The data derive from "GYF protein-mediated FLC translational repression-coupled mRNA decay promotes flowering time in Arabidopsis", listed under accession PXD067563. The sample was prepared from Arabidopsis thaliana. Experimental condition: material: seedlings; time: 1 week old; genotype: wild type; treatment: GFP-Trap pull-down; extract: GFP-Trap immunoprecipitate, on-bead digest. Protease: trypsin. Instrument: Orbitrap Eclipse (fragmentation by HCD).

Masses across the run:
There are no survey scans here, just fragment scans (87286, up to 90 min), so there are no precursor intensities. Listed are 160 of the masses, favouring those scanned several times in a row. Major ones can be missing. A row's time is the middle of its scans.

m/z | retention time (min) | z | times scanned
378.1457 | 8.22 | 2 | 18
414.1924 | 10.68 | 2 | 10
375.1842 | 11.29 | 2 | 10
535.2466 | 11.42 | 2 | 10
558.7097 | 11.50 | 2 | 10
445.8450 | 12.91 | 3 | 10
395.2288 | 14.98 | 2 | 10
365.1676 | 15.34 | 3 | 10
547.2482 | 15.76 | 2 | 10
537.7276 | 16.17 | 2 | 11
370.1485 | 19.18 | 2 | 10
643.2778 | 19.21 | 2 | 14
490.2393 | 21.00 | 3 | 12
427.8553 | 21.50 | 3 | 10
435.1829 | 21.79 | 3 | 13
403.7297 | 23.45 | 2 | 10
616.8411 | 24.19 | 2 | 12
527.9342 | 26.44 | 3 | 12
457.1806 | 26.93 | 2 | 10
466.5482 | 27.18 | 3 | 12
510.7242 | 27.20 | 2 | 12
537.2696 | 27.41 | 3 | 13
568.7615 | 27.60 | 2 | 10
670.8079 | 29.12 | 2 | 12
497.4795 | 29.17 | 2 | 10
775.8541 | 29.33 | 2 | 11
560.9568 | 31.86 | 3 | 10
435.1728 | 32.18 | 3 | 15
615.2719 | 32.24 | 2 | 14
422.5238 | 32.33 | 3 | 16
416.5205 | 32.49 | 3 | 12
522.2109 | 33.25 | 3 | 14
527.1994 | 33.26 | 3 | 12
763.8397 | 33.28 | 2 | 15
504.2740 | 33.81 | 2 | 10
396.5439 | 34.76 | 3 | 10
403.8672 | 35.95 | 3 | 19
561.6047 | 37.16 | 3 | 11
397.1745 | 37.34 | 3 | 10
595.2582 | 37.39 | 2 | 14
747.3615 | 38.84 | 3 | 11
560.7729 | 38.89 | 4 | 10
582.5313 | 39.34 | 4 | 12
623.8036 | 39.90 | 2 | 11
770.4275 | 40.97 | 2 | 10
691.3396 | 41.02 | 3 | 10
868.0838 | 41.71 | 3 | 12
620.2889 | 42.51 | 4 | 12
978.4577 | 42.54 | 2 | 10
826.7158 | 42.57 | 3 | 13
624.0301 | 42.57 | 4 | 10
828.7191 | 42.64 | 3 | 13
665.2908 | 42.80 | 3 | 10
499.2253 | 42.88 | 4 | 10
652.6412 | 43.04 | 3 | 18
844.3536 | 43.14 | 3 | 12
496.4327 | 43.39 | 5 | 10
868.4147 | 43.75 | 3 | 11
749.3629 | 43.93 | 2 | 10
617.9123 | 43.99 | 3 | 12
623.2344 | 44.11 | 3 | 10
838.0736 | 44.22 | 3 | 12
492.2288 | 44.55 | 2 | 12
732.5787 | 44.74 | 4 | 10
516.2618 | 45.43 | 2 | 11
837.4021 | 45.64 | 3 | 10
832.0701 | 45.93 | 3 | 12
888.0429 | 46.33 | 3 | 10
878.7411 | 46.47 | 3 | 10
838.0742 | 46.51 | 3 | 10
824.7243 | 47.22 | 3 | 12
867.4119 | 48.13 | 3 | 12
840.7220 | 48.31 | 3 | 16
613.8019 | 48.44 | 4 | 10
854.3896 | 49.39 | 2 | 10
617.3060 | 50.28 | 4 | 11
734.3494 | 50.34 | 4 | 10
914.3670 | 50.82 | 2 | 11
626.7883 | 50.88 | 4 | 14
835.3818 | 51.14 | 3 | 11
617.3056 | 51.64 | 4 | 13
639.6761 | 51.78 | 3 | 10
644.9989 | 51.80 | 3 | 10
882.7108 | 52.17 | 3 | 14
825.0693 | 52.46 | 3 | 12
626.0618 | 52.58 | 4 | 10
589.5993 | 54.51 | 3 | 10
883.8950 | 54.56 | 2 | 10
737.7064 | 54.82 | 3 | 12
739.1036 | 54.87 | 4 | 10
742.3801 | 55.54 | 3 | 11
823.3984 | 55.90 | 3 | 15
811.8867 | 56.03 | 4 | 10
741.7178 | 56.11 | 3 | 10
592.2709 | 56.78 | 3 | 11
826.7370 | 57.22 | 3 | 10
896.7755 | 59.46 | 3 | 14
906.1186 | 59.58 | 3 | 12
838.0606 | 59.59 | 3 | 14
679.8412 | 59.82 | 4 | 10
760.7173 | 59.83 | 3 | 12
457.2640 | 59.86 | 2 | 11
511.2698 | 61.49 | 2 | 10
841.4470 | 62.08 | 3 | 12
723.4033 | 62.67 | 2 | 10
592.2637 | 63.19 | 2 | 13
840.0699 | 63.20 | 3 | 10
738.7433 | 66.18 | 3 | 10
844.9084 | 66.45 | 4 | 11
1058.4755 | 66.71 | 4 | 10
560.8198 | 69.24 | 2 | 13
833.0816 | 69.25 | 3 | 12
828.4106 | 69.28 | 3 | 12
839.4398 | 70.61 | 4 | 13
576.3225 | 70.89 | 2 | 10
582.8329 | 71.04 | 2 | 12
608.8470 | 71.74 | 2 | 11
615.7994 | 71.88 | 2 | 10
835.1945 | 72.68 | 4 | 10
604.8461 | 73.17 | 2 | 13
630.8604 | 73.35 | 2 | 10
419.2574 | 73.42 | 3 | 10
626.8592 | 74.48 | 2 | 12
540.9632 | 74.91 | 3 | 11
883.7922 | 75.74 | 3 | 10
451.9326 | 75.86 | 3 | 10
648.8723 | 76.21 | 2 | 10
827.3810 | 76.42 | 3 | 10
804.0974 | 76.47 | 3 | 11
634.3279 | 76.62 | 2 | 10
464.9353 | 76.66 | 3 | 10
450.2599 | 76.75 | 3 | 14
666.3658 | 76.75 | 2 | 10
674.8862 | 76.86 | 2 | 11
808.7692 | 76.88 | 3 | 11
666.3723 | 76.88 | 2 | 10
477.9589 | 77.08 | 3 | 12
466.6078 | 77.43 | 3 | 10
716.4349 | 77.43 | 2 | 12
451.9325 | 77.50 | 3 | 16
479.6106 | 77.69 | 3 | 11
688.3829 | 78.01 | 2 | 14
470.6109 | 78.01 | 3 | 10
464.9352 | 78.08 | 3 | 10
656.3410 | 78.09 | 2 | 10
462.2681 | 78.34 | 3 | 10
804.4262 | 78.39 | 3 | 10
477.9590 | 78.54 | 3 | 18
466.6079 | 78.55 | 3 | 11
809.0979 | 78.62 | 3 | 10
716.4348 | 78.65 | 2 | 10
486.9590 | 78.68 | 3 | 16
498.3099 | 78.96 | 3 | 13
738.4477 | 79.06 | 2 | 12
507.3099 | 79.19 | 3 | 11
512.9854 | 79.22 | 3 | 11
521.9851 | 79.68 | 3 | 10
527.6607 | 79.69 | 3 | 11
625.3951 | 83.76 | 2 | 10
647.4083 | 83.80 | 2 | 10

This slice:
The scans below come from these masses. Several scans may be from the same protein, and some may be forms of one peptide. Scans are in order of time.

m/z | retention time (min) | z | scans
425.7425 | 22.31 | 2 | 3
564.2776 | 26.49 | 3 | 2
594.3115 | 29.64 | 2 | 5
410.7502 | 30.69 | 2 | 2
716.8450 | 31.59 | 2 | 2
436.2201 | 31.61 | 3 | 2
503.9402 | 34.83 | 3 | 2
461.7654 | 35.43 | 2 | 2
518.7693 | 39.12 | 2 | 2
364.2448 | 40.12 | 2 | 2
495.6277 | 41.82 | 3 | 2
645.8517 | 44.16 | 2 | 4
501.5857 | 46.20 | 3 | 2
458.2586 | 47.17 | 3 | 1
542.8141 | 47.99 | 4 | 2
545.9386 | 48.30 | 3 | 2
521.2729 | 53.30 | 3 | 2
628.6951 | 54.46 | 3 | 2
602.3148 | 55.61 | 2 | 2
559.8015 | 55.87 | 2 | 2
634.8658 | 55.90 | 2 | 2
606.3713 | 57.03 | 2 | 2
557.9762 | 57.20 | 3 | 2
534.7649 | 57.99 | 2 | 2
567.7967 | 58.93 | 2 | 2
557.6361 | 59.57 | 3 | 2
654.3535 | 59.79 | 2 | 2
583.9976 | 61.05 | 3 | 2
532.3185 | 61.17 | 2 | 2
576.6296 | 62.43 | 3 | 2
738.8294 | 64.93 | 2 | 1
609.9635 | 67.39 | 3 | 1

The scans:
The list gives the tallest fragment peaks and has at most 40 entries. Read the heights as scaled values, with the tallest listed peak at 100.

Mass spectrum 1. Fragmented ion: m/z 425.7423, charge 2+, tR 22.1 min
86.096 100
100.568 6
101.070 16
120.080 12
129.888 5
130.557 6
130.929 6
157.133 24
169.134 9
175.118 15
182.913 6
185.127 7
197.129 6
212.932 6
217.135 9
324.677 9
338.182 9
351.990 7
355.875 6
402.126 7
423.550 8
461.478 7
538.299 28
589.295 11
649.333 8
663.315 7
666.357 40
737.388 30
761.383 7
Assignment: IAQSLYR
Chance of being right: 0.99
Protein: Zeta-carotene desaturase, chloroplastic/chromoplastic (ZDS1, Q38893)
Fragment matches:
86.096 100 imm. L/I
100.568 6 unknown
101.070 16 imm. Q
120.080 12 unknown
129.888 5 unknown
130.557 6 unknown
130.929 6 unknown
157.133 24 a2
169.134 9 unknown
175.118 15 y1
182.913 6 unknown
185.127 7 b2
197.129 6 unknown
212.932 6 unknown
217.135 9 unknown
324.677 9 y5-H2O²⁺
338.182 9 y2
351.990 7 unknown
355.875 6 unknown
402.126 7 unknown
423.550 8 unknown
461.478 7 unknown
538.299 28 y4
589.295 11 unknown
649.333 8 y5-NH3
663.315 7 unknown
666.357 40 y5
737.388 30 y6
761.383 7 unknown

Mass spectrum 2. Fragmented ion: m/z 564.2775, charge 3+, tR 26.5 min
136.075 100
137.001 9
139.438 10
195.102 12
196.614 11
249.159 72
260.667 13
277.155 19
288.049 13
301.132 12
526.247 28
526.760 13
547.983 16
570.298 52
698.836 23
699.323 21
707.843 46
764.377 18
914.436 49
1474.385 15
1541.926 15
Assignment: YLVTYHSQEPSNPR
Chance of being right: 0.90
Protein: Eukaryotic translation initiation factor 3 subunit B (TIF3B1, Q9C5Z1)
Fragment matches:
136.075 100 imm. Y
137.001 9 unknown
139.438 10 unknown
195.102 12 unknown
196.614 11 unknown
249.159 72 a2
260.667 13 unknown
277.155 19 b2
288.049 13 unknown
301.132 12 YH internal
526.247 28 y9²⁺
526.760 13 unknown
547.983 16 unknown
570.298 52 y5
698.836 23 y12-H2O²⁺
699.323 21 y12-NH3²⁺
707.843 46 y12²⁺
764.377 18 y13²⁺
914.436 49 y8
1474.385 15 unknown
1541.926 15 unknown

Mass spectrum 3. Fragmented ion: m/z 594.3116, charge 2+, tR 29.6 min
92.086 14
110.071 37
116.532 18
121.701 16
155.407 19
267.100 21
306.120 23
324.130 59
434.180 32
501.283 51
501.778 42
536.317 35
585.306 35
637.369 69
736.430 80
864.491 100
Assignment: EGHQVTLFTR
Chance of being right: 0.99
Protein: Chloroplast stem-loop binding protein of 41 kDa b, chloroplastic (CSP41B, Q9SA52)
Fragment matches:
92.086 14 unknown
110.071 37 imm. H
116.532 18 unknown
121.701 16 unknown
155.407 19 unknown
267.100 21 unknown
306.120 23 b3-H2O
324.130 59 b3
434.180 32 b4-H2O
501.283 51 y8²⁺
501.778 42 unknown
536.317 35 y4
585.306 35 p-H2O²⁺
637.369 69 y5
736.430 80 y6
864.491 100 y7

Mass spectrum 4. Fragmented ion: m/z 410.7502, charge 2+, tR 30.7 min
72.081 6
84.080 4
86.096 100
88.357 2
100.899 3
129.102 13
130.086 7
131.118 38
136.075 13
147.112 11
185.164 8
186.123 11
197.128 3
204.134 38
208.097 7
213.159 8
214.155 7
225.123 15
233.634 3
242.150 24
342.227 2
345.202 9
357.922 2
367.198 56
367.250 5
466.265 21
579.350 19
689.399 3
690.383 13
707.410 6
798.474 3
Assignment: LQIVYGK
Chance of being right: 0.99
Protein: Fatty-acid-binding protein 1 (FAP1, Q9M1X2)
Fragment matches:
72.081 6 imm. V
84.080 4 imm. K-NH3
86.096 100 imm. L/I
88.357 2 unknown
100.899 3 unknown
129.102 13 y1-H2O
130.086 7 y1-NH3
131.118 38 unknown
136.075 13 imm. Y
147.112 11 y1
185.164 8 IV-CO internal
186.123 11 y2-H2O
197.128 3 unknown
204.134 38 y2
208.097 7 unknown
213.159 8 IV internal
214.155 7 a2
225.123 15 b2-NH3
233.634 3 y4²⁺
242.150 24 b2
342.227 2 unknown
345.202 9 unknown
357.922 2 unknown
367.198 56 y3
367.250 5 unknown
466.265 21 y4
579.350 19 y5
689.399 3 unknown
690.383 13 y6-NH3
707.410 6 y6
798.474 3 unknown

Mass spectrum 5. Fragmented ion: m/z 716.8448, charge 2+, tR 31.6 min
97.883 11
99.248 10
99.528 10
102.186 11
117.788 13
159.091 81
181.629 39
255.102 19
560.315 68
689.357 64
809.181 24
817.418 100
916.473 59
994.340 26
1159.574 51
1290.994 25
Assignment: WSNEVQEGIQSR
Chance of being right: 0.90
Protein: Coatomer subunit gamma (At4g34450, Q0WW26)
Fragment matches:
97.883 11 unknown
99.248 10 unknown
99.528 10 unknown
102.186 11 unknown
117.788 13 unknown
159.091 81 imm. W
181.629 39 unknown
255.102 19 unknown
560.315 68 y5
689.357 64 y6
809.181 24 unknown
817.418 100 y7
916.473 59 y8
994.340 26 unknown
1159.574 51 y10
1290.994 25 unknown

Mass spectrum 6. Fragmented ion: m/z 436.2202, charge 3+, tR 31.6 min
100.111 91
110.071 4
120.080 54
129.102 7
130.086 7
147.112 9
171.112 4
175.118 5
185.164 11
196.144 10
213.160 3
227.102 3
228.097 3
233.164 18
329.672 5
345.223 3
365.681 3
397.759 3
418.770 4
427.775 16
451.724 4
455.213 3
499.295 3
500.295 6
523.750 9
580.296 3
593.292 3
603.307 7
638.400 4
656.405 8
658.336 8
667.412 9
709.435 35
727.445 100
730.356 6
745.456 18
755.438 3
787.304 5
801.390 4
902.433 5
Assignment: FLGSTAHDSMLK
Chance of being right: 0.99
Protein: WD repeat-containing protein 55 (WDR55, O80775)
Fragment matches:
100.111 91 unknown
110.071 4 imm. H
120.080 54 imm. F
129.102 7 y1-H2O
130.086 7 y1-NH3
147.112 9 y1
171.112 4 unknown
175.118 5 unknown
185.164 11 unknown
196.144 10 unknown
213.160 3 unknown
227.102 3 unknown
228.097 3 unknown
233.164 18 a2
329.672 5 unknown
345.223 3 unknown
365.681 3 y6²⁺
397.759 3 unknown
418.770 4 unknown
427.775 16 unknown
451.724 4 y8²⁺
455.213 3 unknown
499.295 3 unknown
500.295 6 unknown
523.750 9 y10²⁺
580.296 3 y11²⁺
593.292 3 y5
603.307 7 unknown
638.400 4 unknown
656.405 8 unknown
658.336 8 unknown
667.412 9 unknown
709.435 35 unknown
727.445 100 unknown
730.356 6 y6
745.456 18 unknown
755.438 3 unknown
787.304 5 unknown
801.390 4 y7
902.433 5 y8

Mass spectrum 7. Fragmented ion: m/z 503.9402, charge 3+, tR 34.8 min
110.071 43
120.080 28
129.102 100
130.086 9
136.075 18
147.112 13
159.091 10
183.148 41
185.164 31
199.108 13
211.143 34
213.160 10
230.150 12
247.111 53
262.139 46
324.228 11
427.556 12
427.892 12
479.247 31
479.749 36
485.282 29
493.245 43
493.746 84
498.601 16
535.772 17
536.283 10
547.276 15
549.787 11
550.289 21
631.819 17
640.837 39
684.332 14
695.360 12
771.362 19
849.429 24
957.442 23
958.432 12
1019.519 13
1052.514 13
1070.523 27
Assignment: KTPILWSHGIDDK
Chance of being right: 0.99
Protein: Probable carboxylesterase SOBER1-like (At4g22300, Q8GYK2)
Fragment matches:
110.071 43 imm. H
120.080 28 unknown
129.102 100 y1-H2O
130.086 9 y1-NH3
136.075 18 unknown
147.112 13 y1
159.091 10 imm. W
183.148 41 unknown
185.164 31 unknown
199.108 13 unknown
211.143 34 unknown
213.160 10 unknown
230.150 12 b2
247.111 53 unknown
262.139 46 y2
324.228 11 PIL internal
427.556 12 y11³⁺
427.892 12 y11³⁺ M+1
479.247 31 unknown
479.749 36 unknown
485.282 29 unknown
493.245 43 unknown
493.746 84 unknown
498.601 16 unknown
535.772 17 y9²⁺
536.283 10 unknown
547.276 15 y5
549.787 11 unknown
550.289 21 unknown
631.819 17 y11-H2O²⁺
640.837 39 y11²⁺
684.332 14 y6
695.360 12 unknown
771.362 19 y7
849.429 24 unknown
957.442 23 y8
958.432 12 unknown
1019.519 13 unknown
1052.514 13 y9-H2O
1070.523 27 y9

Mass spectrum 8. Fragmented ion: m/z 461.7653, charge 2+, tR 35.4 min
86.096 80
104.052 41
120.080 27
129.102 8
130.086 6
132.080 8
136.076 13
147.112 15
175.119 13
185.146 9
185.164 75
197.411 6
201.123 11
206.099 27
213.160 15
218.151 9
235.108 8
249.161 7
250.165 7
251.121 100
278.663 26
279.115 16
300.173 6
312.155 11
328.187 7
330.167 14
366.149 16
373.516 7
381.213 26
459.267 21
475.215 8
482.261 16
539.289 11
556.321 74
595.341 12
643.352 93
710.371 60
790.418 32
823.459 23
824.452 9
Assignment: VLDITYAK
Chance of being right: 0.99
Protein: Glutamate synthase 1 [NADH], chloroplastic (GLT1, Q9LV03)
Fragment matches:
86.096 80 imm. L/I
104.052 41 unknown
120.080 27 unknown
129.102 8 y1-H2O
130.086 6 y1-NH3
132.080 8 unknown
136.076 13 imm. Y
147.112 15 y1
175.119 13 unknown
185.146 9 unknown
185.164 75 a2
197.411 6 unknown
201.123 11 y2-NH3
206.099 27 unknown
213.160 15 b2
218.151 9 y2
235.108 8 unknown
249.161 7 unknown
250.165 7 unknown
251.121 100 unknown
278.663 26 unknown
279.115 16 unknown
300.173 6 unknown
312.155 11 DIT-H2O internal
328.187 7 b3
330.167 14 DIT internal
366.149 16 unknown
373.516 7 unknown
381.213 26 y3
459.267 21 unknown
475.215 8 unknown
482.261 16 y4
539.289 11 unknown
556.321 74 unknown
595.341 12 y5
643.352 93 unknown
710.371 60 y6
790.418 32 unknown
823.459 23 y7
824.452 9 unknown
Likely co-fragmented peptide: MFSPGNLR, 2+, precursor 461.23. Ions: 175.119 y1, 279.115 b2, 366.149 b3, 459.267 y4, 556.321 y5, 643.352 y6, 790.418 y7

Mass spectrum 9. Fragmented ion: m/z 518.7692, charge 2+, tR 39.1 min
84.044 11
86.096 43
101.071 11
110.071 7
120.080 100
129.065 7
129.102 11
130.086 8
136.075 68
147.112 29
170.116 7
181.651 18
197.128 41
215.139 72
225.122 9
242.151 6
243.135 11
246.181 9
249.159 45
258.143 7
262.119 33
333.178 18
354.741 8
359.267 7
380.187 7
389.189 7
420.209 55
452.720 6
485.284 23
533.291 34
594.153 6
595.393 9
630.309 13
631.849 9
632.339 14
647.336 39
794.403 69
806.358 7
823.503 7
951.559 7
Assignment: EIFNISGEK
Chance of being right: 0.99
Protein: Chloroplast stem-loop binding protein of 41 kDa b, chloroplastic (CSP41B, Q9SA52)
Fragment matches:
84.044 11 imm. E-H2O
86.096 43 imm. L/I
101.071 11 unknown
110.071 7 unknown
120.080 100 imm. F
129.065 7 unknown
129.102 11 y1-H2O
130.086 8 y1-NH3
136.075 68 unknown
147.112 29 y1
170.116 7 unknown
181.651 18 unknown
197.128 41 unknown
215.139 72 a2
225.122 9 b2-H2O
242.151 6 unknown
243.135 11 b2
246.181 9 unknown
249.159 45 unknown
258.143 7 y2-H2O
262.119 33 FN internal
333.178 18 y3
354.741 8 unknown
359.267 7 unknown
380.187 7 unknown
389.189 7 y7-NH3²⁺
420.209 55 y4
452.720 6 unknown
485.284 23 unknown
533.291 34 y5
594.153 6 unknown
595.393 9 unknown
630.309 13 y6-NH3
631.849 9 unknown
632.339 14 unknown
647.336 39 y6
794.403 69 y7
806.358 7 unknown
823.503 7 unknown
951.559 7 unknown
Likely co-fragmented peptide: YLQNSGADIHVIVK, 3+, precursor 519.62. Ions: 246.181 y2, 359.267 y3, 595.393 y5, 823.503 y7, 951.559 y9

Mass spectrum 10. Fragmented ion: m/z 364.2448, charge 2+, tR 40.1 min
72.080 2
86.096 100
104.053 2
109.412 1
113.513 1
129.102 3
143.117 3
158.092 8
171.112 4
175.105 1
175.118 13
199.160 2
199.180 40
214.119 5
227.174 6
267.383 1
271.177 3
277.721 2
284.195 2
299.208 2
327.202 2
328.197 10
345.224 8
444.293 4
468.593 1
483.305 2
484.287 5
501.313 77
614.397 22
Assignment: LLGVGLR
Chance of being right: 0.99
Protein: Fatty-acid-binding protein 1 (FAP1, Q9M1X2)
Fragment matches:
72.080 2 imm. V
86.096 100 imm. L/I
104.053 2 unknown
109.412 1 unknown
113.513 1 unknown
129.102 3 unknown
143.117 3 LG-CO internal
158.092 8 y1-NH3
171.112 4 LG internal
175.105 1 unknown
175.118 13 y1
199.160 2 unknown
199.180 40 a2
214.119 5 GVG internal
227.174 6 b2
267.383 1 unknown
271.177 3 y2-NH3
277.721 2 unknown
284.195 2 b3
299.208 2 unknown
327.202 2 LGVG internal
328.197 10 y3-NH3
345.224 8 y3
444.293 4 y4
468.593 1 unknown
483.305 2 unknown
484.287 5 y5-NH3
501.313 77 y5
614.397 22 y6

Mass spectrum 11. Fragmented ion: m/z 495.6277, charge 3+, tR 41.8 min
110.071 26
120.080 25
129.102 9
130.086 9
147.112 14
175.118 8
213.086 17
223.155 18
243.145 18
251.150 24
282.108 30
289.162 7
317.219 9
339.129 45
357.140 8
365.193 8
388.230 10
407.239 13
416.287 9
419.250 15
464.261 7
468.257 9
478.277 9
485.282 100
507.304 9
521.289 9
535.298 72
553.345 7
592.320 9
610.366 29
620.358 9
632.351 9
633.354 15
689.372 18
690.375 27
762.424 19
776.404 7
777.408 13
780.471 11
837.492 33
Assignment: HLGVAGLGGLGHVAVK
Chance of being right: 0.99
Protein: Probable cinnamyl alcohol dehydrogenase 9 (CAD9, P42734)
Fragment matches:
110.071 26 imm. H
120.080 25 unknown
129.102 9 y1-H2O
130.086 9 y1-NH3
147.112 14 y1
175.118 8 unknown
213.086 17 unknown
223.155 18 a2
243.145 18 unknown
251.150 24 b2
282.108 30 unknown
289.162 7 unknown
317.219 9 y3
339.129 45 unknown
357.140 8 unknown
365.193 8 GLGH internal
388.230 10 unknown
407.239 13 b4
416.287 9 y4
419.250 15 y9²⁺
464.261 7 unknown
468.257 9 unknown
478.277 9 b5
485.282 100 unknown
507.304 9 a6
521.289 9 unknown
535.298 72 b6
553.345 7 y5
592.320 9 unknown
610.366 29 y6
620.358 9 unknown
632.351 9 unknown
633.354 15 unknown
689.372 18 unknown
690.375 27 unknown
762.424 19 b9
776.404 7 unknown
777.408 13 unknown
780.471 11 y8
837.492 33 y9

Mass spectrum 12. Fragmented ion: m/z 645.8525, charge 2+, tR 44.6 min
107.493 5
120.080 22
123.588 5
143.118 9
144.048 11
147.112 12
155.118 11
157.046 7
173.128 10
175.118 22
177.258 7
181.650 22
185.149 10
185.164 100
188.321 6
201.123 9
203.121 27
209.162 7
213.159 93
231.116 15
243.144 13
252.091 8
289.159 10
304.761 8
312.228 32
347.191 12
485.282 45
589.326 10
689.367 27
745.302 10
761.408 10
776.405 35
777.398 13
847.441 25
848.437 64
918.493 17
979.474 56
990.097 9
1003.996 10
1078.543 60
Assignment: LVVMSATLEAEK
Chance of being right: 0.99
Protein: Probable pre-mRNA-splicing factor ATP-dependent RNA helicase DEAH2 (At3g62310, Q9LZQ9) (or a close relative)
Fragment matches:
107.493 5 unknown
120.080 22 unknown
123.588 5 unknown
143.118 9 unknown
144.048 11 unknown
147.112 12 y1
155.118 11 unknown
157.046 7 unknown
173.128 10 unknown
175.118 22 unknown
177.258 7 unknown
181.650 22 unknown
185.149 10 unknown
185.164 100 a2
188.321 6 unknown
201.123 9 unknown
203.121 27 VM-CO internal
209.162 7 unknown
213.159 93 b2
231.116 15 VM internal
243.144 13 unknown
252.091 8 unknown
289.159 10 unknown
304.761 8 unknown
312.228 32 b3
347.191 12 y3
485.282 45 unknown
589.326 10 y5
689.367 27 unknown
745.302 10 unknown
761.408 10 y7
776.405 35 unknown
777.398 13 unknown
847.441 25 unknown
848.437 64 y8
918.493 17 unknown
979.474 56 y9
990.097 9 unknown
1003.996 10 unknown
1078.543 60 y10

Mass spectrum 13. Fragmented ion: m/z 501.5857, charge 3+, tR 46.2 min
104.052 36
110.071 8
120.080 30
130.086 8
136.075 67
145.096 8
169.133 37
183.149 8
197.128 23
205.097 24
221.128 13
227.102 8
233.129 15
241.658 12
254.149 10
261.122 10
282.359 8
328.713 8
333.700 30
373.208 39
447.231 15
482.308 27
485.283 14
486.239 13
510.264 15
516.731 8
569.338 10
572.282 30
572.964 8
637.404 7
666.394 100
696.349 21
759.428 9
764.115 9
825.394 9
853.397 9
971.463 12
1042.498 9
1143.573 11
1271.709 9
Assignment: YPVTAFQWHPEK
Chance of being right: 0.99
Protein: Probable gamma-glutamyl hydrolase 3 (GGH3, Q9ZV85)
Fragment matches:
104.052 36 unknown
110.071 8 imm. H
120.080 30 imm. F
130.086 8 y1-NH3
136.075 67 imm. Y
145.096 8 unknown
169.133 37 unknown
183.149 8 unknown
197.128 23 unknown
205.097 24 unknown
221.128 13 unknown
227.102 8 unknown
233.129 15 a2
241.658 12 unknown
254.149 10 unknown
261.122 10 b2
282.359 8 unknown
328.713 8 unknown
333.700 30 unknown
373.208 39 y3
447.231 15 y11³⁺
482.308 27 unknown
485.283 14 unknown
486.239 13 y7²⁺
510.264 15 y4
516.731 8 unknown
569.338 10 unknown
572.282 30 y9²⁺
572.964 8 unknown
637.404 7 unknown
666.394 100 unknown
696.349 21 y5
759.428 9 unknown
764.115 9 unknown
825.394 9 unknown
853.397 9 unknown
971.463 12 y7
1042.498 9 y8
1143.573 11 y9
1271.709 9 unknown

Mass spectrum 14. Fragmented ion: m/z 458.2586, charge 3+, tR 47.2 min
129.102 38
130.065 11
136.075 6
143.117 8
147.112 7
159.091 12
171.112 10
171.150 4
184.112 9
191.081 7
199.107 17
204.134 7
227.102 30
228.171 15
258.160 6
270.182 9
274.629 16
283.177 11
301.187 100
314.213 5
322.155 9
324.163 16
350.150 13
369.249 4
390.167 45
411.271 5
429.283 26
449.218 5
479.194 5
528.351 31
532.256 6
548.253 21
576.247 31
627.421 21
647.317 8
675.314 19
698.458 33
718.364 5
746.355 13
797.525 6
Assignment: PEYWVAVVKPGK
Chance of being right: 0.99
Protein: Large ribosomal subunit protein uL16c (rpl16, P56793)
Fragment matches:
129.102 38 y1-H2O
130.065 11 unknown
136.075 6 imm. Y
143.117 8 VA-CO internal
147.112 7 y1
159.091 12 imm. W
171.112 10 VA internal
171.150 4 unknown
184.112 9 unknown
191.081 7 unknown
199.107 17 a2
204.134 7 y2
227.102 30 b2
228.171 15 VK internal
258.160 6 unknown
270.182 9 VAV internal
274.629 16 unknown
283.177 11 y3-H2O
301.187 100 y3
314.213 5 y6²⁺
322.155 9 YW-CO internal
324.163 16 unknown
350.150 13 YW internal
369.249 4 VAVV internal
390.167 45 b3
411.271 5 y4-H2O
429.283 26 y4
449.218 5 YWV internal
479.194 5 EYW internal
528.351 31 y5
532.256 6 unknown
548.253 21 a4
576.247 31 b4
627.421 21 y6
647.317 8 a5
675.314 19 b5
698.458 33 y7
718.364 5 unknown
746.355 13 b6
797.525 6 y8

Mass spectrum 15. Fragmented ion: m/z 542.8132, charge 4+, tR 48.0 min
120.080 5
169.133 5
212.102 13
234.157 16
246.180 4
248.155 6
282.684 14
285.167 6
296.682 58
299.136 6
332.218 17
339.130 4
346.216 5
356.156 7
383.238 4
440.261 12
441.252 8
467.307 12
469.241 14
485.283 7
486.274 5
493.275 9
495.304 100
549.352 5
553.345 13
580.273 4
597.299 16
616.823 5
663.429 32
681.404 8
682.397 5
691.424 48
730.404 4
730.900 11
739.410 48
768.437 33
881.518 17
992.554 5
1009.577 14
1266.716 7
Assignment: AGRPIPVPNSGIQISQLGHVK
Chance of being right: 0.99
Protein: Chloroplast stem-loop binding protein of 41 kDa b, chloroplastic (CSP41B, Q9SA52)
Fragment matches:
120.080 5 unknown
169.133 5 unknown
212.102 13 PN internal
234.157 16 unknown
246.180 4 y2
248.155 6 b5²⁺
282.684 14 unknown
285.167 6 b3
296.682 58 b6²⁺
299.136 6 PNS internal
332.218 17 unknown
339.130 4 unknown
346.216 5 b7²⁺
356.156 7 PNSG internal
383.238 4 y3
440.261 12 y4
441.252 8 unknown
467.307 12 a5
469.241 14 PNSGI internal
485.283 7 unknown
486.274 5 b10-H2O²⁺
493.275 9 y14³⁺
495.304 100 b5
549.352 5 unknown
553.345 13 y5
580.273 4 unknown
597.299 16 PNSGIQ internal
616.823 5 unknown
663.429 32 a7
681.404 8 y6
682.397 5 unknown
691.424 48 b7
730.404 4 y14-H2O²⁺
730.900 11 y14-NH3²⁺
739.410 48 y14²⁺
768.437 33 y7
881.518 17 y8
992.554 5 y9-NH3
1009.577 14 y9
1266.716 7 y12

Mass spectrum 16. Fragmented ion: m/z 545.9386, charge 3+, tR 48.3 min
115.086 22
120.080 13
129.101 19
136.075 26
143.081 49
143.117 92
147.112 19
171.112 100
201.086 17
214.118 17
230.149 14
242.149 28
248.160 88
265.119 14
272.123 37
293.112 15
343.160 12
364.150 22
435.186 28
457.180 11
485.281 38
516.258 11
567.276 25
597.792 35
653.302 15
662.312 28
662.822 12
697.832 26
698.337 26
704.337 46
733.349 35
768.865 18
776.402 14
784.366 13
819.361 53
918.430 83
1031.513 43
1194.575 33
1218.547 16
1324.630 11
Assignment: VAAAEYIVDHGFDTK
Chance of being right: 0.99
Protein: Rubisco accumulation factor 1.1, chloroplastic (RAF1.1, Q9LKR8)
Fragment matches:
115.086 22 AA-CO internal
120.080 13 imm. F
129.101 19 y1-H2O
136.075 26 imm. Y
143.081 49 AA internal
143.117 92 a2
147.112 19 y1
171.112 100 b2
201.086 17 AE internal
214.118 17 AAA internal
230.149 14 y2-H2O
242.149 28 b3
248.160 88 y2
265.119 14 EY-CO internal
272.123 37 AAE internal
293.112 15 EY internal
343.160 12 AAAE internal
364.150 22 AEY internal
435.186 28 AAEY internal
457.180 11 DHGF internal
485.281 38 unknown
516.258 11 y9²⁺
567.276 25 y5
597.792 35 y10²⁺
653.302 15 y11-H2O²⁺
662.312 28 y11²⁺
662.822 12 unknown
697.832 26 y12²⁺
698.337 26 y12²⁺ M+1
704.337 46 y6
733.349 35 y13²⁺
768.865 18 y14²⁺
776.402 14 unknown
784.366 13 unknown
819.361 53 y7
918.430 83 y8
1031.513 43 y9
1194.575 33 y10
1218.547 16 unknown
1324.630 11 unknown

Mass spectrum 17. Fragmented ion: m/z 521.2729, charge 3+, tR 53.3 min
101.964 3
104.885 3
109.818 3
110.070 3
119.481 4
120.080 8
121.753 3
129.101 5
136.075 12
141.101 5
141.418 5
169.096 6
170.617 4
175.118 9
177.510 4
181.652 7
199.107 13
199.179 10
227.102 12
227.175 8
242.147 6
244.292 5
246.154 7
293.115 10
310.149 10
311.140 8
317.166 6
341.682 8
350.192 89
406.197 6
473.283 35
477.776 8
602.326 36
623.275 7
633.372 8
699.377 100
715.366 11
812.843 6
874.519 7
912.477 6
Assignment: ILYEMGGVPENIAR
Chance of being right: 0.99
Protein: Large ribosomal subunit protein uL16c (rpl16, P56793)
Fragment matches:
101.964 3 unknown
104.885 3 unknown
109.818 3 unknown
110.070 3 unknown
119.481 4 unknown
120.080 8 unknown
121.753 3 unknown
129.101 5 unknown
136.075 12 imm. Y
141.101 5 unknown
141.418 5 unknown
169.096 6 unknown
170.617 4 unknown
175.118 9 y1
177.510 4 unknown
181.652 7 unknown
199.107 13 PE-CO internal
199.179 10 a2
227.102 12 PE internal
227.175 8 b2
242.147 6 unknown
244.292 5 unknown
246.154 7 y2
293.115 10 YE internal
310.149 10 unknown
311.140 8 unknown
317.166 6 unknown
341.682 8 y6-NH3²⁺
350.192 89 y6²⁺
406.197 6 LYE internal
473.283 35 y4
477.776 8 unknown
602.326 36 y5
623.275 7 unknown
633.372 8 unknown
699.377 100 y6
715.366 11 unknown
812.843 6 unknown
874.519 7 unknown
912.477 6 y9

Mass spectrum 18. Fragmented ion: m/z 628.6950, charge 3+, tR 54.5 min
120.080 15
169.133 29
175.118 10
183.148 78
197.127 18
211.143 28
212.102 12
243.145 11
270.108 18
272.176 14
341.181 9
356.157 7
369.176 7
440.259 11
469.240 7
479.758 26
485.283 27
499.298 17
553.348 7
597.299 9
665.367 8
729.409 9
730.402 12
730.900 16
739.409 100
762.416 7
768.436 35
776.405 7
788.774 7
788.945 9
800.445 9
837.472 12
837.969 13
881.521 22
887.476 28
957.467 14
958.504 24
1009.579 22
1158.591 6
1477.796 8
Relative to scan 15, the neutral mass is about 284.16 Da lighter. Shared peaks include that scan's y4, y5, y7, y8, y9 and y14²⁺. Moved by the same mass: scan 15's b5 to 211.143 (b2 here).
Assignment: PIPVPNSGIQISQLGHVK
Chance of being right: 0.99
Protein: Chloroplast stem-loop binding protein of 41 kDa b, chloroplastic (CSP41B, Q9SA52)
Fragment matches:
120.080 15 unknown
169.133 29 PV-CO internal
175.118 10 unknown
183.148 78 a2
197.127 18 PV internal
211.143 28 b2
212.102 12 PN internal
243.145 11 unknown
270.108 18 unknown
272.176 14 unknown
341.181 9 unknown
356.157 7 PNSG internal
369.176 7 unknown
440.259 11 y4
469.240 7 PNSGI internal
479.758 26 unknown
485.283 27 unknown
499.298 17 unknown
553.348 7 y5
597.299 9 PNSGIQ internal
665.367 8 unknown
729.409 9 unknown
730.402 12 y14-H2O²⁺
730.900 16 y14-NH3²⁺
739.409 100 y14²⁺
762.416 7 b8
768.436 35 y7
776.405 7 unknown
788.774 7 unknown
788.945 9 y15²⁺
800.445 9 unknown
837.472 12 y16²⁺
837.969 13 y16²⁺ M+1
881.521 22 y8
887.476 28 unknown
957.467 14 unknown
958.504 24 unknown
1009.579 22 y9
1158.591 6 unknown
1477.796 8 unknown

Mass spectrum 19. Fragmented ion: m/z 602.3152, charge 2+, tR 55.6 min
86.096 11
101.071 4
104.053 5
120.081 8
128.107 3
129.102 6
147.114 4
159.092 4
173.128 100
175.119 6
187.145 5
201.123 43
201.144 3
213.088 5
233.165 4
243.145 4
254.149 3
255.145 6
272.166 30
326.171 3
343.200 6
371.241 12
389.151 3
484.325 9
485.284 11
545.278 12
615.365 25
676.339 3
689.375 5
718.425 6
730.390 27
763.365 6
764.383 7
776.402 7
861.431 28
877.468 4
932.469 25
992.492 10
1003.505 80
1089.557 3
Assignment: TVAAMDMLVPR
Chance of being right: 0.99
Protein: Asparagine--tRNA ligase, chloroplastic/mitochondrial (SYNO, O48593)
Fragment matches:
86.096 11 imm. L/I
101.071 4 unknown
104.053 5 imm. M
120.081 8 unknown
128.107 3 unknown
129.102 6 unknown
147.114 4 unknown
159.092 4 unknown
173.128 100 a2
175.119 6 y1
187.145 5 unknown
201.123 43 b2
201.144 3 unknown
213.088 5 unknown
233.165 4 unknown
243.145 4 unknown
254.149 3 b3-H2O
255.145 6 y2-NH3
272.166 30 unknown
326.171 3 unknown
343.200 6 b4
371.241 12 y3
389.151 3 AAMD internal
484.325 9 y4
485.284 11 unknown
545.278 12 unknown
615.365 25 y5
676.339 3 unknown
689.375 5 unknown
718.425 6 unknown
730.390 27 y6
763.365 6 unknown
764.383 7 unknown
776.402 7 unknown
861.431 28 y7
877.468 4 unknown
932.469 25 unknown
992.492 10 unknown
1003.505 80 y9
1089.557 3 unknown

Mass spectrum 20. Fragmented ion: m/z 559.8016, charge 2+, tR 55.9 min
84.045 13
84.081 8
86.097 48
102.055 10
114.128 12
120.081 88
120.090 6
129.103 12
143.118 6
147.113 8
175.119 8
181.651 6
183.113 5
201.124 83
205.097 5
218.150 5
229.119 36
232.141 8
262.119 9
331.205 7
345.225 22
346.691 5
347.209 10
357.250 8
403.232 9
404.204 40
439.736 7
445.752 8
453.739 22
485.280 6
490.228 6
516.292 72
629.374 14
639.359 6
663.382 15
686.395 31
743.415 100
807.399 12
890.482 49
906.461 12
Assignment: DLFGGIGQVGR
Chance of being right: 0.99
Protein: Transcription initiation factor TFIID subunit 15b (TAF15B, Q94KD0)
Fragment matches:
84.045 13 imm. Q-NH3
84.081 8 unknown
86.097 48 imm. L/I
102.055 10 unknown
114.128 12 unknown
120.081 88 imm. F
120.090 6 unknown
129.103 12 unknown
143.118 6 unknown
147.113 8 unknown
175.119 8 y1
181.651 6 unknown
183.113 5 unknown
201.124 83 a2
205.097 5 FG internal
218.150 5 unknown
229.119 36 b2
232.141 8 y2
262.119 9 FGG internal
331.205 7 y3
345.225 22 unknown
346.691 5 unknown
347.209 10 unknown
357.250 8 unknown
403.232 9 unknown
404.204 40 unknown
439.736 7 unknown
445.752 8 y9²⁺
453.739 22 unknown
485.280 6 unknown
490.228 6 b5
516.292 72 y5
629.374 14 y6
639.359 6 unknown
663.382 15 unknown
686.395 31 y7
743.415 100 y8
807.399 12 unknown
890.482 49 y9
906.461 12 unknown

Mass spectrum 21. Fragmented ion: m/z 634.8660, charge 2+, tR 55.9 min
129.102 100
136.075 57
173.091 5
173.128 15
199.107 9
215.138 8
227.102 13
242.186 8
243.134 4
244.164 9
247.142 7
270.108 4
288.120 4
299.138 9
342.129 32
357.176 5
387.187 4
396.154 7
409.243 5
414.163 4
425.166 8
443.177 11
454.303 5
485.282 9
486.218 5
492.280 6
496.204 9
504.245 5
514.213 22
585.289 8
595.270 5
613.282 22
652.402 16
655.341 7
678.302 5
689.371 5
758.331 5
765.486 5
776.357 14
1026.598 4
Assignment: IENFIPTPIPK
Chance of being right: 0.90
Protein: Villin-4 (VLN4, O65570)
Fragment matches:
129.102 100 y1-H2O
136.075 57 unknown
173.091 5 unknown
173.128 15 unknown
199.107 9 unknown
215.138 8 a2
227.102 13 unknown
242.186 8 unknown
243.134 4 b2
244.164 9 y2
247.142 7 unknown
270.108 4 unknown
288.120 4 unknown
299.138 9 unknown
342.129 32 unknown
357.176 5 b3
387.187 4 unknown
396.154 7 unknown
409.243 5 unknown
414.163 4 unknown
425.166 8 unknown
443.177 11 unknown
454.303 5 y4
485.282 9 unknown
486.218 5 unknown
492.280 6 unknown
496.204 9 unknown
504.245 5 b4
514.213 22 unknown
585.289 8 unknown
595.270 5 unknown
613.282 22 unknown
652.402 16 y6
655.341 7 unknown
678.302 5 unknown
689.371 5 unknown
758.331 5 unknown
765.486 5 y7
776.357 14 unknown
1026.598 4 y9

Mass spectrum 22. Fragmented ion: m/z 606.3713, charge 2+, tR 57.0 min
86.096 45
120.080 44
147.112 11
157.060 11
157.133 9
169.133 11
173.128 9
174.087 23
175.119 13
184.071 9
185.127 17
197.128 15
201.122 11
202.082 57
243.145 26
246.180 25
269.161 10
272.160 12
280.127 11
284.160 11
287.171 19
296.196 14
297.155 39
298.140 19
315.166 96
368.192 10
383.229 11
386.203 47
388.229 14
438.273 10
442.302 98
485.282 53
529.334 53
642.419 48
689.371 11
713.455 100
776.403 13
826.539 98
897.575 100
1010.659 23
Assignment: NSLALALSPVVK
Chance of being right: 0.99
Protein: Zeta-carotene desaturase, chloroplastic/chromoplastic (ZDS1, Q38893)
Fragment matches:
86.096 45 imm. L/I
120.080 44 unknown
147.112 11 y1
157.060 11 unknown
157.133 9 LA-CO internal
169.133 11 PV-CO internal
173.128 9 SL-CO internal
174.087 23 a2
175.119 13 unknown
184.071 9 b2-H2O
185.127 17 LA internal
197.128 15 PV internal
201.122 11 SL internal
202.082 57 b2
243.145 26 unknown
246.180 25 y2
269.161 10 unknown
272.160 12 SLA internal
280.127 11 unknown
284.160 11 SPV internal
287.171 19 a3
296.196 14 PVV internal
297.155 39 b3-H2O
298.140 19 b3-NH3
315.166 96 b3
368.192 10 b4-H2O
383.229 11 SPVV internal
386.203 47 b4
388.229 14 unknown
438.273 10 unknown
442.302 98 y4
485.282 53 unknown
529.334 53 y5
642.419 48 y6
689.371 11 unknown
713.455 100 y7
776.403 13 unknown
826.539 98 y8
897.575 100 y9
1010.659 23 y10

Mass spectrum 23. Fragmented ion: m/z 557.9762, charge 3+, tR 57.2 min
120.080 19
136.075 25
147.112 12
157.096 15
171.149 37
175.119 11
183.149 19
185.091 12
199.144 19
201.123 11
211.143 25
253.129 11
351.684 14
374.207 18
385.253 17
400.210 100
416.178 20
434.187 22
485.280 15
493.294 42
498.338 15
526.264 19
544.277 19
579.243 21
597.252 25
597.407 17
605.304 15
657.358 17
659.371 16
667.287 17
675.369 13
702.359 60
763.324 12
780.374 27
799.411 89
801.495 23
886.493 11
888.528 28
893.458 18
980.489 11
Assignment: VVPLYSTLPPAMQQK
Chance of being right: 0.90
Protein: Probable pre-mRNA-splicing factor ATP-dependent RNA helicase DEAH2 (At3g62310, Q9LZQ9) (or a close relative)
Fragment matches:
120.080 19 unknown
136.075 25 imm. Y
147.112 12 y1
157.096 15 unknown
171.149 37 a2
175.119 11 unknown
183.149 19 PL-CO internal
185.091 12 unknown
199.144 19 b2
201.123 11 unknown
211.143 25 PL internal
253.129 11 unknown
351.684 14 y6²⁺
374.207 18 PLY internal
385.253 17 unknown
400.210 100 y7²⁺
416.178 20 unknown
434.187 22 unknown
485.280 15 unknown
493.294 42 unknown
498.338 15 unknown
526.264 19 unknown
544.277 19 unknown
579.243 21 unknown
597.252 25 unknown
597.407 17 unknown
605.304 15 y5
657.358 17 unknown
659.371 16 b6
667.287 17 unknown
675.369 13 PLYSTL internal
702.359 60 y6
763.324 12 unknown
780.374 27 unknown
799.411 89 y7
801.495 23 unknown
886.493 11 unknown
888.528 28 unknown
893.458 18 unknown
980.489 11 unknown

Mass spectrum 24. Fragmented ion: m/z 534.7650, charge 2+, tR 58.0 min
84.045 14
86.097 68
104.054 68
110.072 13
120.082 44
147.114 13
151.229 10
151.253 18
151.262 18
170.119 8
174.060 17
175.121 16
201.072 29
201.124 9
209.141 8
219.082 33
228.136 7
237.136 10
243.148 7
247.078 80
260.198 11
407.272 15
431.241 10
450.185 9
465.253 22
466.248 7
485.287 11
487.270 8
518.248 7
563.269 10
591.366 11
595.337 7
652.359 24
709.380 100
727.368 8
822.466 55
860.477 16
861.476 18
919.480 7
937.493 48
Assignment: MDLGGGMFLK
Chance of being right: 0.99
Protein: hypothetical protein (AT9943_LOCUS3133, A0A7G2E0N8)
Fragment matches:
84.045 14 unknown
86.097 68 imm. L/I
104.054 68 imm. M
110.072 13 unknown
120.082 44 imm. F
147.114 13 y1
151.229 10 unknown
151.253 18 unknown
151.262 18 unknown
170.119 8 unknown
174.060 17 unknown
175.121 16 unknown
201.072 29 unknown
201.124 9 unknown
209.141 8 unknown
219.082 33 a2
228.136 7 LGG internal
237.136 10 unknown
243.148 7 unknown
247.078 80 b2
260.198 11 y2
407.272 15 y3
431.241 10 unknown
450.185 9 unknown
465.253 22 unknown
466.248 7 unknown
485.287 11 unknown
487.270 8 unknown
518.248 7 unknown
563.269 10 unknown
591.366 11 unknown
595.337 7 y5
652.359 24 y6
709.380 100 y7
727.368 8 unknown
822.466 55 y8
860.477 16 unknown
861.476 18 unknown
919.480 7 y9-H2O
937.493 48 y9

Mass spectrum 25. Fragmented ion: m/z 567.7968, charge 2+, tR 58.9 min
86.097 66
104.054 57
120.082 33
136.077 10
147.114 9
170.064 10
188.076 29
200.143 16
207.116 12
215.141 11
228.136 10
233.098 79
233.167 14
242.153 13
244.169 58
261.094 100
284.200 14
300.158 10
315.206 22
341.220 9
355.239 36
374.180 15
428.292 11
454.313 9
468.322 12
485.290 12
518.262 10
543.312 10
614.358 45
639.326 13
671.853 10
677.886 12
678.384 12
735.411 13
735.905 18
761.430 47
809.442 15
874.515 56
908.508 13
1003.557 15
Assignment: MELFADIAPK
Chance of being right: 0.99
Protein: Peptidyl-prolyl cis-trans isomerase CYP22 (CYP22, Q9ZVJ4)
Fragment matches:
86.097 66 imm. L/I
104.054 57 imm. M
120.082 33 imm. F
136.077 10 unknown
147.114 9 y1
170.064 10 unknown
188.076 29 unknown
200.143 16 unknown
207.116 12 unknown
215.141 11 unknown
228.136 10 unknown
233.098 79 a2
233.167 14 unknown
242.153 13 unknown
244.169 58 y2
261.094 100 b2
284.200 14 unknown
300.158 10 ADI internal
315.206 22 y3
341.220 9 unknown
355.239 36 unknown
374.180 15 b3
428.292 11 y4
454.313 9 unknown
468.322 12 unknown
485.290 12 unknown
518.262 10 unknown
543.312 10 unknown
614.358 45 y6
639.326 13 unknown
671.853 10 unknown
677.886 12 unknown
678.384 12 unknown
735.411 13 unknown
735.905 18 unknown
761.430 47 y7
809.442 15 unknown
874.515 56 y8
908.508 13 unknown
1003.557 15 y9

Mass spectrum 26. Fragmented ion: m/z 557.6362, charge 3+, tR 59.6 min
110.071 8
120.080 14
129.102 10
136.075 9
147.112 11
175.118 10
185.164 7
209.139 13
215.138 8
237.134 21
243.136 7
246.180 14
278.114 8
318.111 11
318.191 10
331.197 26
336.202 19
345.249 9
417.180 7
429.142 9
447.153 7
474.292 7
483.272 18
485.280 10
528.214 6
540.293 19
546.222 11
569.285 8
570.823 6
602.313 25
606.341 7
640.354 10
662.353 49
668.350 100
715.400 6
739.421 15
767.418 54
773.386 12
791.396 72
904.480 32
Assignment: HVVFGQVIEGMEVVK
Chance of being right: 0.99
Protein: Photosynthetic NDH subunit of lumenal location 5, chloroplastic (PNSL5, Q9ASS6)
Fragment matches:
110.071 8 imm. H
120.080 14 imm. F
129.102 10 y1-H2O
136.075 9 unknown
147.112 11 y1
175.118 10 unknown
185.164 7 unknown
209.139 13 a2
215.138 8 unknown
237.134 21 b2
243.136 7 unknown
246.180 14 y2
278.114 8 unknown
318.111 11 EGM internal
318.191 10 b3-H2O
331.197 26 unknown
336.202 19 b3
345.249 9 y3
417.180 7 GMEV internal
429.142 9 unknown
447.153 7 EGME internal
474.292 7 y4
483.272 18 b4
485.280 10 unknown
528.214 6 unknown
540.293 19 b5
546.222 11 unknown
569.285 8 unknown
570.823 6 unknown
602.313 25 unknown
606.341 7 unknown
640.354 10 a6
662.353 49 y6
668.350 100 b6
715.400 6 unknown
739.421 15 a7
767.418 54 b7
773.386 12 y7-H2O
791.396 72 y7
904.480 32 y8

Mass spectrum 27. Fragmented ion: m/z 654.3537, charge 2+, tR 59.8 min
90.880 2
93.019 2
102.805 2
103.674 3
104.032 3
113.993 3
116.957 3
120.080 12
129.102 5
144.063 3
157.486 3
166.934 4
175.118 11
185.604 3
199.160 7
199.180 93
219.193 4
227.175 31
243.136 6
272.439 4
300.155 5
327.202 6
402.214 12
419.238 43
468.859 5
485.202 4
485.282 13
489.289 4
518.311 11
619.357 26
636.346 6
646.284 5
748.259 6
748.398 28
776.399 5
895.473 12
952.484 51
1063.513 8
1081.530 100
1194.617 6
Assignment: IIEGFETVPFR
Chance of being right: 0.99
Protein: Villin-4 (VLN4, O65570)
Fragment matches:
90.880 2 unknown
93.019 2 unknown
102.805 2 unknown
103.674 3 unknown
104.032 3 unknown
113.993 3 unknown
116.957 3 unknown
120.080 12 imm. F
129.102 5 unknown
144.063 3 unknown
157.486 3 unknown
166.934 4 unknown
175.118 11 y1
185.604 3 unknown
199.160 7 unknown
199.180 93 a2
219.193 4 unknown
227.175 31 b2
243.136 6 IE internal
272.439 4 unknown
300.155 5 IEG internal
327.202 6 unknown
402.214 12 y3-NH3
419.238 43 y3
468.859 5 unknown
485.202 4 unknown
485.282 13 unknown
489.289 4 unknown
518.311 11 y4
619.357 26 y5
636.346 6 unknown
646.284 5 unknown
748.259 6 unknown
748.398 28 y6
776.399 5 unknown
895.473 12 y7
952.484 51 y8
1063.513 8 y9-H2O
1081.530 100 y9
1194.617 6 y10

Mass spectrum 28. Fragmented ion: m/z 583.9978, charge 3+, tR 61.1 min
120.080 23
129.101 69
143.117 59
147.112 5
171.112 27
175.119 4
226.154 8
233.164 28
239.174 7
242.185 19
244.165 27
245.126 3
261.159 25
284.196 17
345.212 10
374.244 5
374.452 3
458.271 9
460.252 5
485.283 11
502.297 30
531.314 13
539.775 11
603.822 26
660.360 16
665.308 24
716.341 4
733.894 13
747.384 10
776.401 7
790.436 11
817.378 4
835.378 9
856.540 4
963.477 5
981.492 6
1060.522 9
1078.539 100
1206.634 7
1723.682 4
Assignment: GLLFLKPSFSESVTPK
Chance of being right: 0.99
Protein: hypothetical protein (AT9943_LOCUS18608, A0A7G2FD53)
Fragment matches:
120.080 23 imm. F
129.101 69 y1-H2O
143.117 59 a2
147.112 5 y1
171.112 27 b2
175.119 4 unknown
226.154 8 y2-H2O
233.164 28 LF-CO internal
239.174 7 unknown
242.185 19 LK internal
244.165 27 y2
245.126 3 unknown
261.159 25 LF internal
284.196 17 b3
345.212 10 y3
374.244 5 LLF internal
374.452 3 unknown
458.271 9 unknown
460.252 5 KPSF internal
485.283 11 unknown
502.297 30 b9²⁺
531.314 13 y5
539.775 11 y10²⁺
603.822 26 y11²⁺
660.360 16 y6
665.308 24 unknown
716.341 4 unknown
733.894 13 y13²⁺
747.384 10 y7
776.401 7 unknown
790.436 11 y14²⁺
817.378 4 unknown
835.378 9 unknown
856.540 4 b8
963.477 5 y9-H2O
981.492 6 y9
1060.522 9 y10-H2O
1078.539 100 y10
1206.634 7 y11
1723.682 4 unknown

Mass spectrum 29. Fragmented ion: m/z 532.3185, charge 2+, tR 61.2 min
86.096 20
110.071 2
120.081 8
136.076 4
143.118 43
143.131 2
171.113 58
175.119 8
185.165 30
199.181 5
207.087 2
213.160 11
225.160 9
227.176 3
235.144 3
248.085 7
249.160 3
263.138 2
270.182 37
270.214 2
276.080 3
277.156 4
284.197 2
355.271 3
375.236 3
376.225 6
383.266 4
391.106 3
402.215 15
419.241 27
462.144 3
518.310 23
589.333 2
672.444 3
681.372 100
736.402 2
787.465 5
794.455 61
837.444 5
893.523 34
Assignment: AVVIYVPFR
Chance of being right: 0.99
Protein: Small ribosomal subunit protein eS7y (RPS7B, Q9M885) (or a close relative)
Fragment matches:
86.096 20 imm. L/I
110.071 2 unknown
120.081 8 imm. F
136.076 4 imm. Y
143.118 43 a2
143.131 2 unknown
171.113 58 b2
175.119 8 y1
185.165 30 VI-CO internal
199.181 5 unknown
207.087 2 unknown
213.160 11 VI internal
225.160 9 unknown
227.176 3 unknown
235.144 3 YV-CO internal
248.085 7 unknown
249.160 3 IY-CO internal
263.138 2 YV internal
270.182 37 b3
270.214 2 unknown
276.080 3 unknown
277.156 4 IY internal
284.197 2 unknown
355.271 3 a4
375.236 3 unknown
376.225 6 VIY internal
383.266 4 b4
391.106 3 unknown
402.215 15 y3-NH3
419.241 27 y3
462.144 3 unknown
518.310 23 y4
589.333 2 unknown
672.444 3 unknown
681.372 100 y5
736.402 2 unknown
787.465 5 unknown
794.455 61 y6
837.444 5 unknown
893.523 34 y7

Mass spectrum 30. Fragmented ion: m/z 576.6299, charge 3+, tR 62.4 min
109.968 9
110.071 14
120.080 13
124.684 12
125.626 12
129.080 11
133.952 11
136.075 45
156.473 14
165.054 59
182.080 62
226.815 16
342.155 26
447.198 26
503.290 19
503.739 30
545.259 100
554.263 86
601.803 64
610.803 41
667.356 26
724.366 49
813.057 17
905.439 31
Assignment: FGHIEGDHLTLLNVY
Chance of being right: 0.99
Protein: Probable pre-mRNA-splicing factor ATP-dependent RNA helicase DEAH2 (At3g62310, Q9LZQ9)
Fragment matches:
109.968 9 unknown
110.071 14 imm. H
120.080 13 imm. F
124.684 12 unknown
125.626 12 unknown
129.080 11 unknown
133.952 11 unknown
136.075 45 imm. Y
156.473 14 unknown
165.054 59 unknown
182.080 62 y1
226.815 16 unknown
342.155 26 b3
447.198 26 b8²⁺
503.290 19 unknown
503.739 30 b9²⁺
545.259 100 b10-H2O²⁺
554.263 86 b10²⁺
601.803 64 b11-H2O²⁺
610.803 41 b11²⁺
667.356 26 unknown
724.366 49 b13²⁺
813.057 17 unknown
905.439 31 unknown

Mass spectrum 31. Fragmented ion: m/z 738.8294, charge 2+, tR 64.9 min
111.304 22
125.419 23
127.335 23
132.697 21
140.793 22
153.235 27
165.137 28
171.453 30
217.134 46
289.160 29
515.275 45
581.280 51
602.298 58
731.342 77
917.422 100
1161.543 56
Assignment: EGEPFWESPWGR
Chance of being right: 0.90
Protein: Cysteine--tRNA ligase, chloroplastic/mitochondrial (SYCO, F4IPY2)
Fragment matches:
111.304 22 unknown
125.419 23 unknown
127.335 23 unknown
132.697 21 unknown
140.793 22 unknown
153.235 27 unknown
165.137 28 unknown
171.453 30 unknown
217.134 46 unknown
289.160 29 unknown
515.275 45 y4
581.280 51 y9²⁺
602.298 58 y5
731.342 77 y6
917.422 100 y7
1161.543 56 y9

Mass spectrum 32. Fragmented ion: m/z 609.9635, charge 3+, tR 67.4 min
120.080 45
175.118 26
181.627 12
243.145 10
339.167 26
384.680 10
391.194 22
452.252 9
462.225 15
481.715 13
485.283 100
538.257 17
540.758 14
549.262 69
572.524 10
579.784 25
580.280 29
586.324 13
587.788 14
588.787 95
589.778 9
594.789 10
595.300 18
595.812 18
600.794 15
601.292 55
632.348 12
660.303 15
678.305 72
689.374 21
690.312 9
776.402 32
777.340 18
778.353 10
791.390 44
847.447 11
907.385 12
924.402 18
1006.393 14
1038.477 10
Assignment: SPINYSDFLLESASER
Chance of being right: 0.99
Protein: Cysteine--tRNA ligase, chloroplastic/mitochondrial (SYCO, F4IPY2)
Fragment matches:
120.080 45 imm. F
175.118 26 y1
181.627 12 unknown
243.145 10 unknown
339.167 26 unknown
384.680 10 unknown
391.194 22 y3
452.252 9 unknown
462.225 15 y4
481.715 13 unknown
485.283 100 unknown
538.257 17 unknown
540.758 14 unknown
549.262 69 y5
572.524 10 unknown
579.784 25 unknown
580.280 29 unknown
586.324 13 unknown
587.788 14 unknown
588.787 95 unknown
589.778 9 unknown
594.789 10 unknown
595.300 18 unknown
595.812 18 unknown
600.794 15 unknown
601.292 55 unknown
632.348 12 unknown
660.303 15 y6-H2O
678.305 72 y6
689.374 21 unknown
690.312 9 PINYSD internal
776.402 32 unknown
777.340 18 b7
778.353 10 unknown
791.390 44 y7
847.447 11 unknown
907.385 12 b8-NH3
924.402 18 b8
1006.393 14 unknown
1038.477 10 unknown

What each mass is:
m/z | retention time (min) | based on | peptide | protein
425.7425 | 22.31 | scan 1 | IAQSLYR | ZDS1
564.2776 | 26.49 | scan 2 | YLVTYHSQEPSNPR | TIF3B1
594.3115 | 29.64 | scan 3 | EGHQVTLFTR | CSP41B
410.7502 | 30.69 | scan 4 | LQIVYGK | FAP1
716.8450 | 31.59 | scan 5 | WSNEVQEGIQSR | At4g34450
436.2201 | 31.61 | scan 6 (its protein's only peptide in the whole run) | FLGSTAHDSMLK | WDR55 (rests on one peptide)
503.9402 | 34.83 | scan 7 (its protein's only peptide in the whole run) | KTPILWSHGIDDK | At4g22300 (rests on one peptide)
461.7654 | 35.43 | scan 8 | VLDITYAK | GLT1
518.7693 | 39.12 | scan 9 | EIFNISGEK | CSP41B
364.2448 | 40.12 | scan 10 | LLGVGLR | FAP1
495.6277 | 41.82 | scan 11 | HLGVAGLGGLGHVAVK | CAD9
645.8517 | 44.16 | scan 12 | LVVMSATLEAEK | At3g62310 (or a close relative)
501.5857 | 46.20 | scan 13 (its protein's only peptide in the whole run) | YPVTAFQWHPEK | GGH3 (rests on one peptide)
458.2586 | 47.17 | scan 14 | PEYWVAVVKPGK | rpl16
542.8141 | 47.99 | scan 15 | AGRPIPVPNSGIQISQLGHVK | CSP41B
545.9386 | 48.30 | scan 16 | VAAAEYIVDHGFDTK | RAF1.1
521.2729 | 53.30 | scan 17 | ILYEMGGVPENIAR | rpl16
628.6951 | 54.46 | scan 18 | PIPVPNSGIQISQLGHVK | CSP41B
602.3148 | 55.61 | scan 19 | TVAAMDMLVPR | SYNO
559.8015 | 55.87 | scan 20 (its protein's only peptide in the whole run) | DLFGGIGQVGR | TAF15B (rests on one peptide)
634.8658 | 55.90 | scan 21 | IENFIPTPIPK | VLN4
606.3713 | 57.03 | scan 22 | NSLALALSPVVK | ZDS1
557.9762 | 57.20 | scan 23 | VVPLYSTLPPAMQQK | At3g62310 (or a close relative)
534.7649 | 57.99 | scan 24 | MDLGGGMFLK | hypothetical protein (A0A7G2E0N8)
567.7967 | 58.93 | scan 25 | MELFADIAPK | CYP22
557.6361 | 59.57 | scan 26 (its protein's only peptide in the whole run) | HVVFGQVIEGMEVVK | PNSL5 (rests on one peptide)
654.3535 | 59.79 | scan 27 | IIEGFETVPFR | VLN4
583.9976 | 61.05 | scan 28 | GLLFLKPSFSESVTPK | hypothetical protein (A0A7G2FD53)
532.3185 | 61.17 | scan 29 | AVVIYVPFR | RPS7B (or a close relative)
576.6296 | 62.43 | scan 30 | FGHIEGDHLTLLNVY | At3g62310
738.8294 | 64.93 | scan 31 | EGEPFWESPWGR | SYCO
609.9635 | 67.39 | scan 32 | SPINYSDFLLESASER | SYCO

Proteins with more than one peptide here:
- Scans 1 and 22: 2 peptides of Zeta-carotene desaturase, chloroplastic/chromoplastic (ZDS1, Q38893). These scans cover residues 182-193 and 476-482 of its 558 residues.
- Scans 3, 9, 15 and 18: 4 peptides of Chloroplast stem-loop binding protein of 41 kDa b, chloroplastic (CSP41B, Q9SA52). These scans cover residues 76-85, 231-251 and 269-277 of its 378 residues.
- Scans 4 and 10: 2 peptides of Fatty-acid-binding protein 1 (FAP1, Q9M1X2). These scans cover residues 97-103 and 164-170 of its 279 residues.
- Scans 12, 23 and 30: 3 peptides of Probable pre-mRNA-splicing factor ATP-dependent RNA helicase DEAH2 (At3g62310, Q9LZQ9). These scans cover residues 215-226, 311-325 and 544-558 of its 726 residues. 2 of the peptides could also come from a close relative.
- Scans 14 and 17: 2 peptides of Large ribosomal subunit protein uL16c (rpl16, P56793). These scans cover residues 90-115 of its 135 residues.
- Scans 21 and 27: 2 peptides of Villin-4 (VLN4, O65570). These scans cover residues 26-36 and 328-338 of its 974 residues.
- Scans 31 and 32: 2 peptides of Cysteine--tRNA ligase, chloroplastic/mitochondrial (SYCO, F4IPY2). These scans cover residues 251-262 and 362-377 of its 563 residues.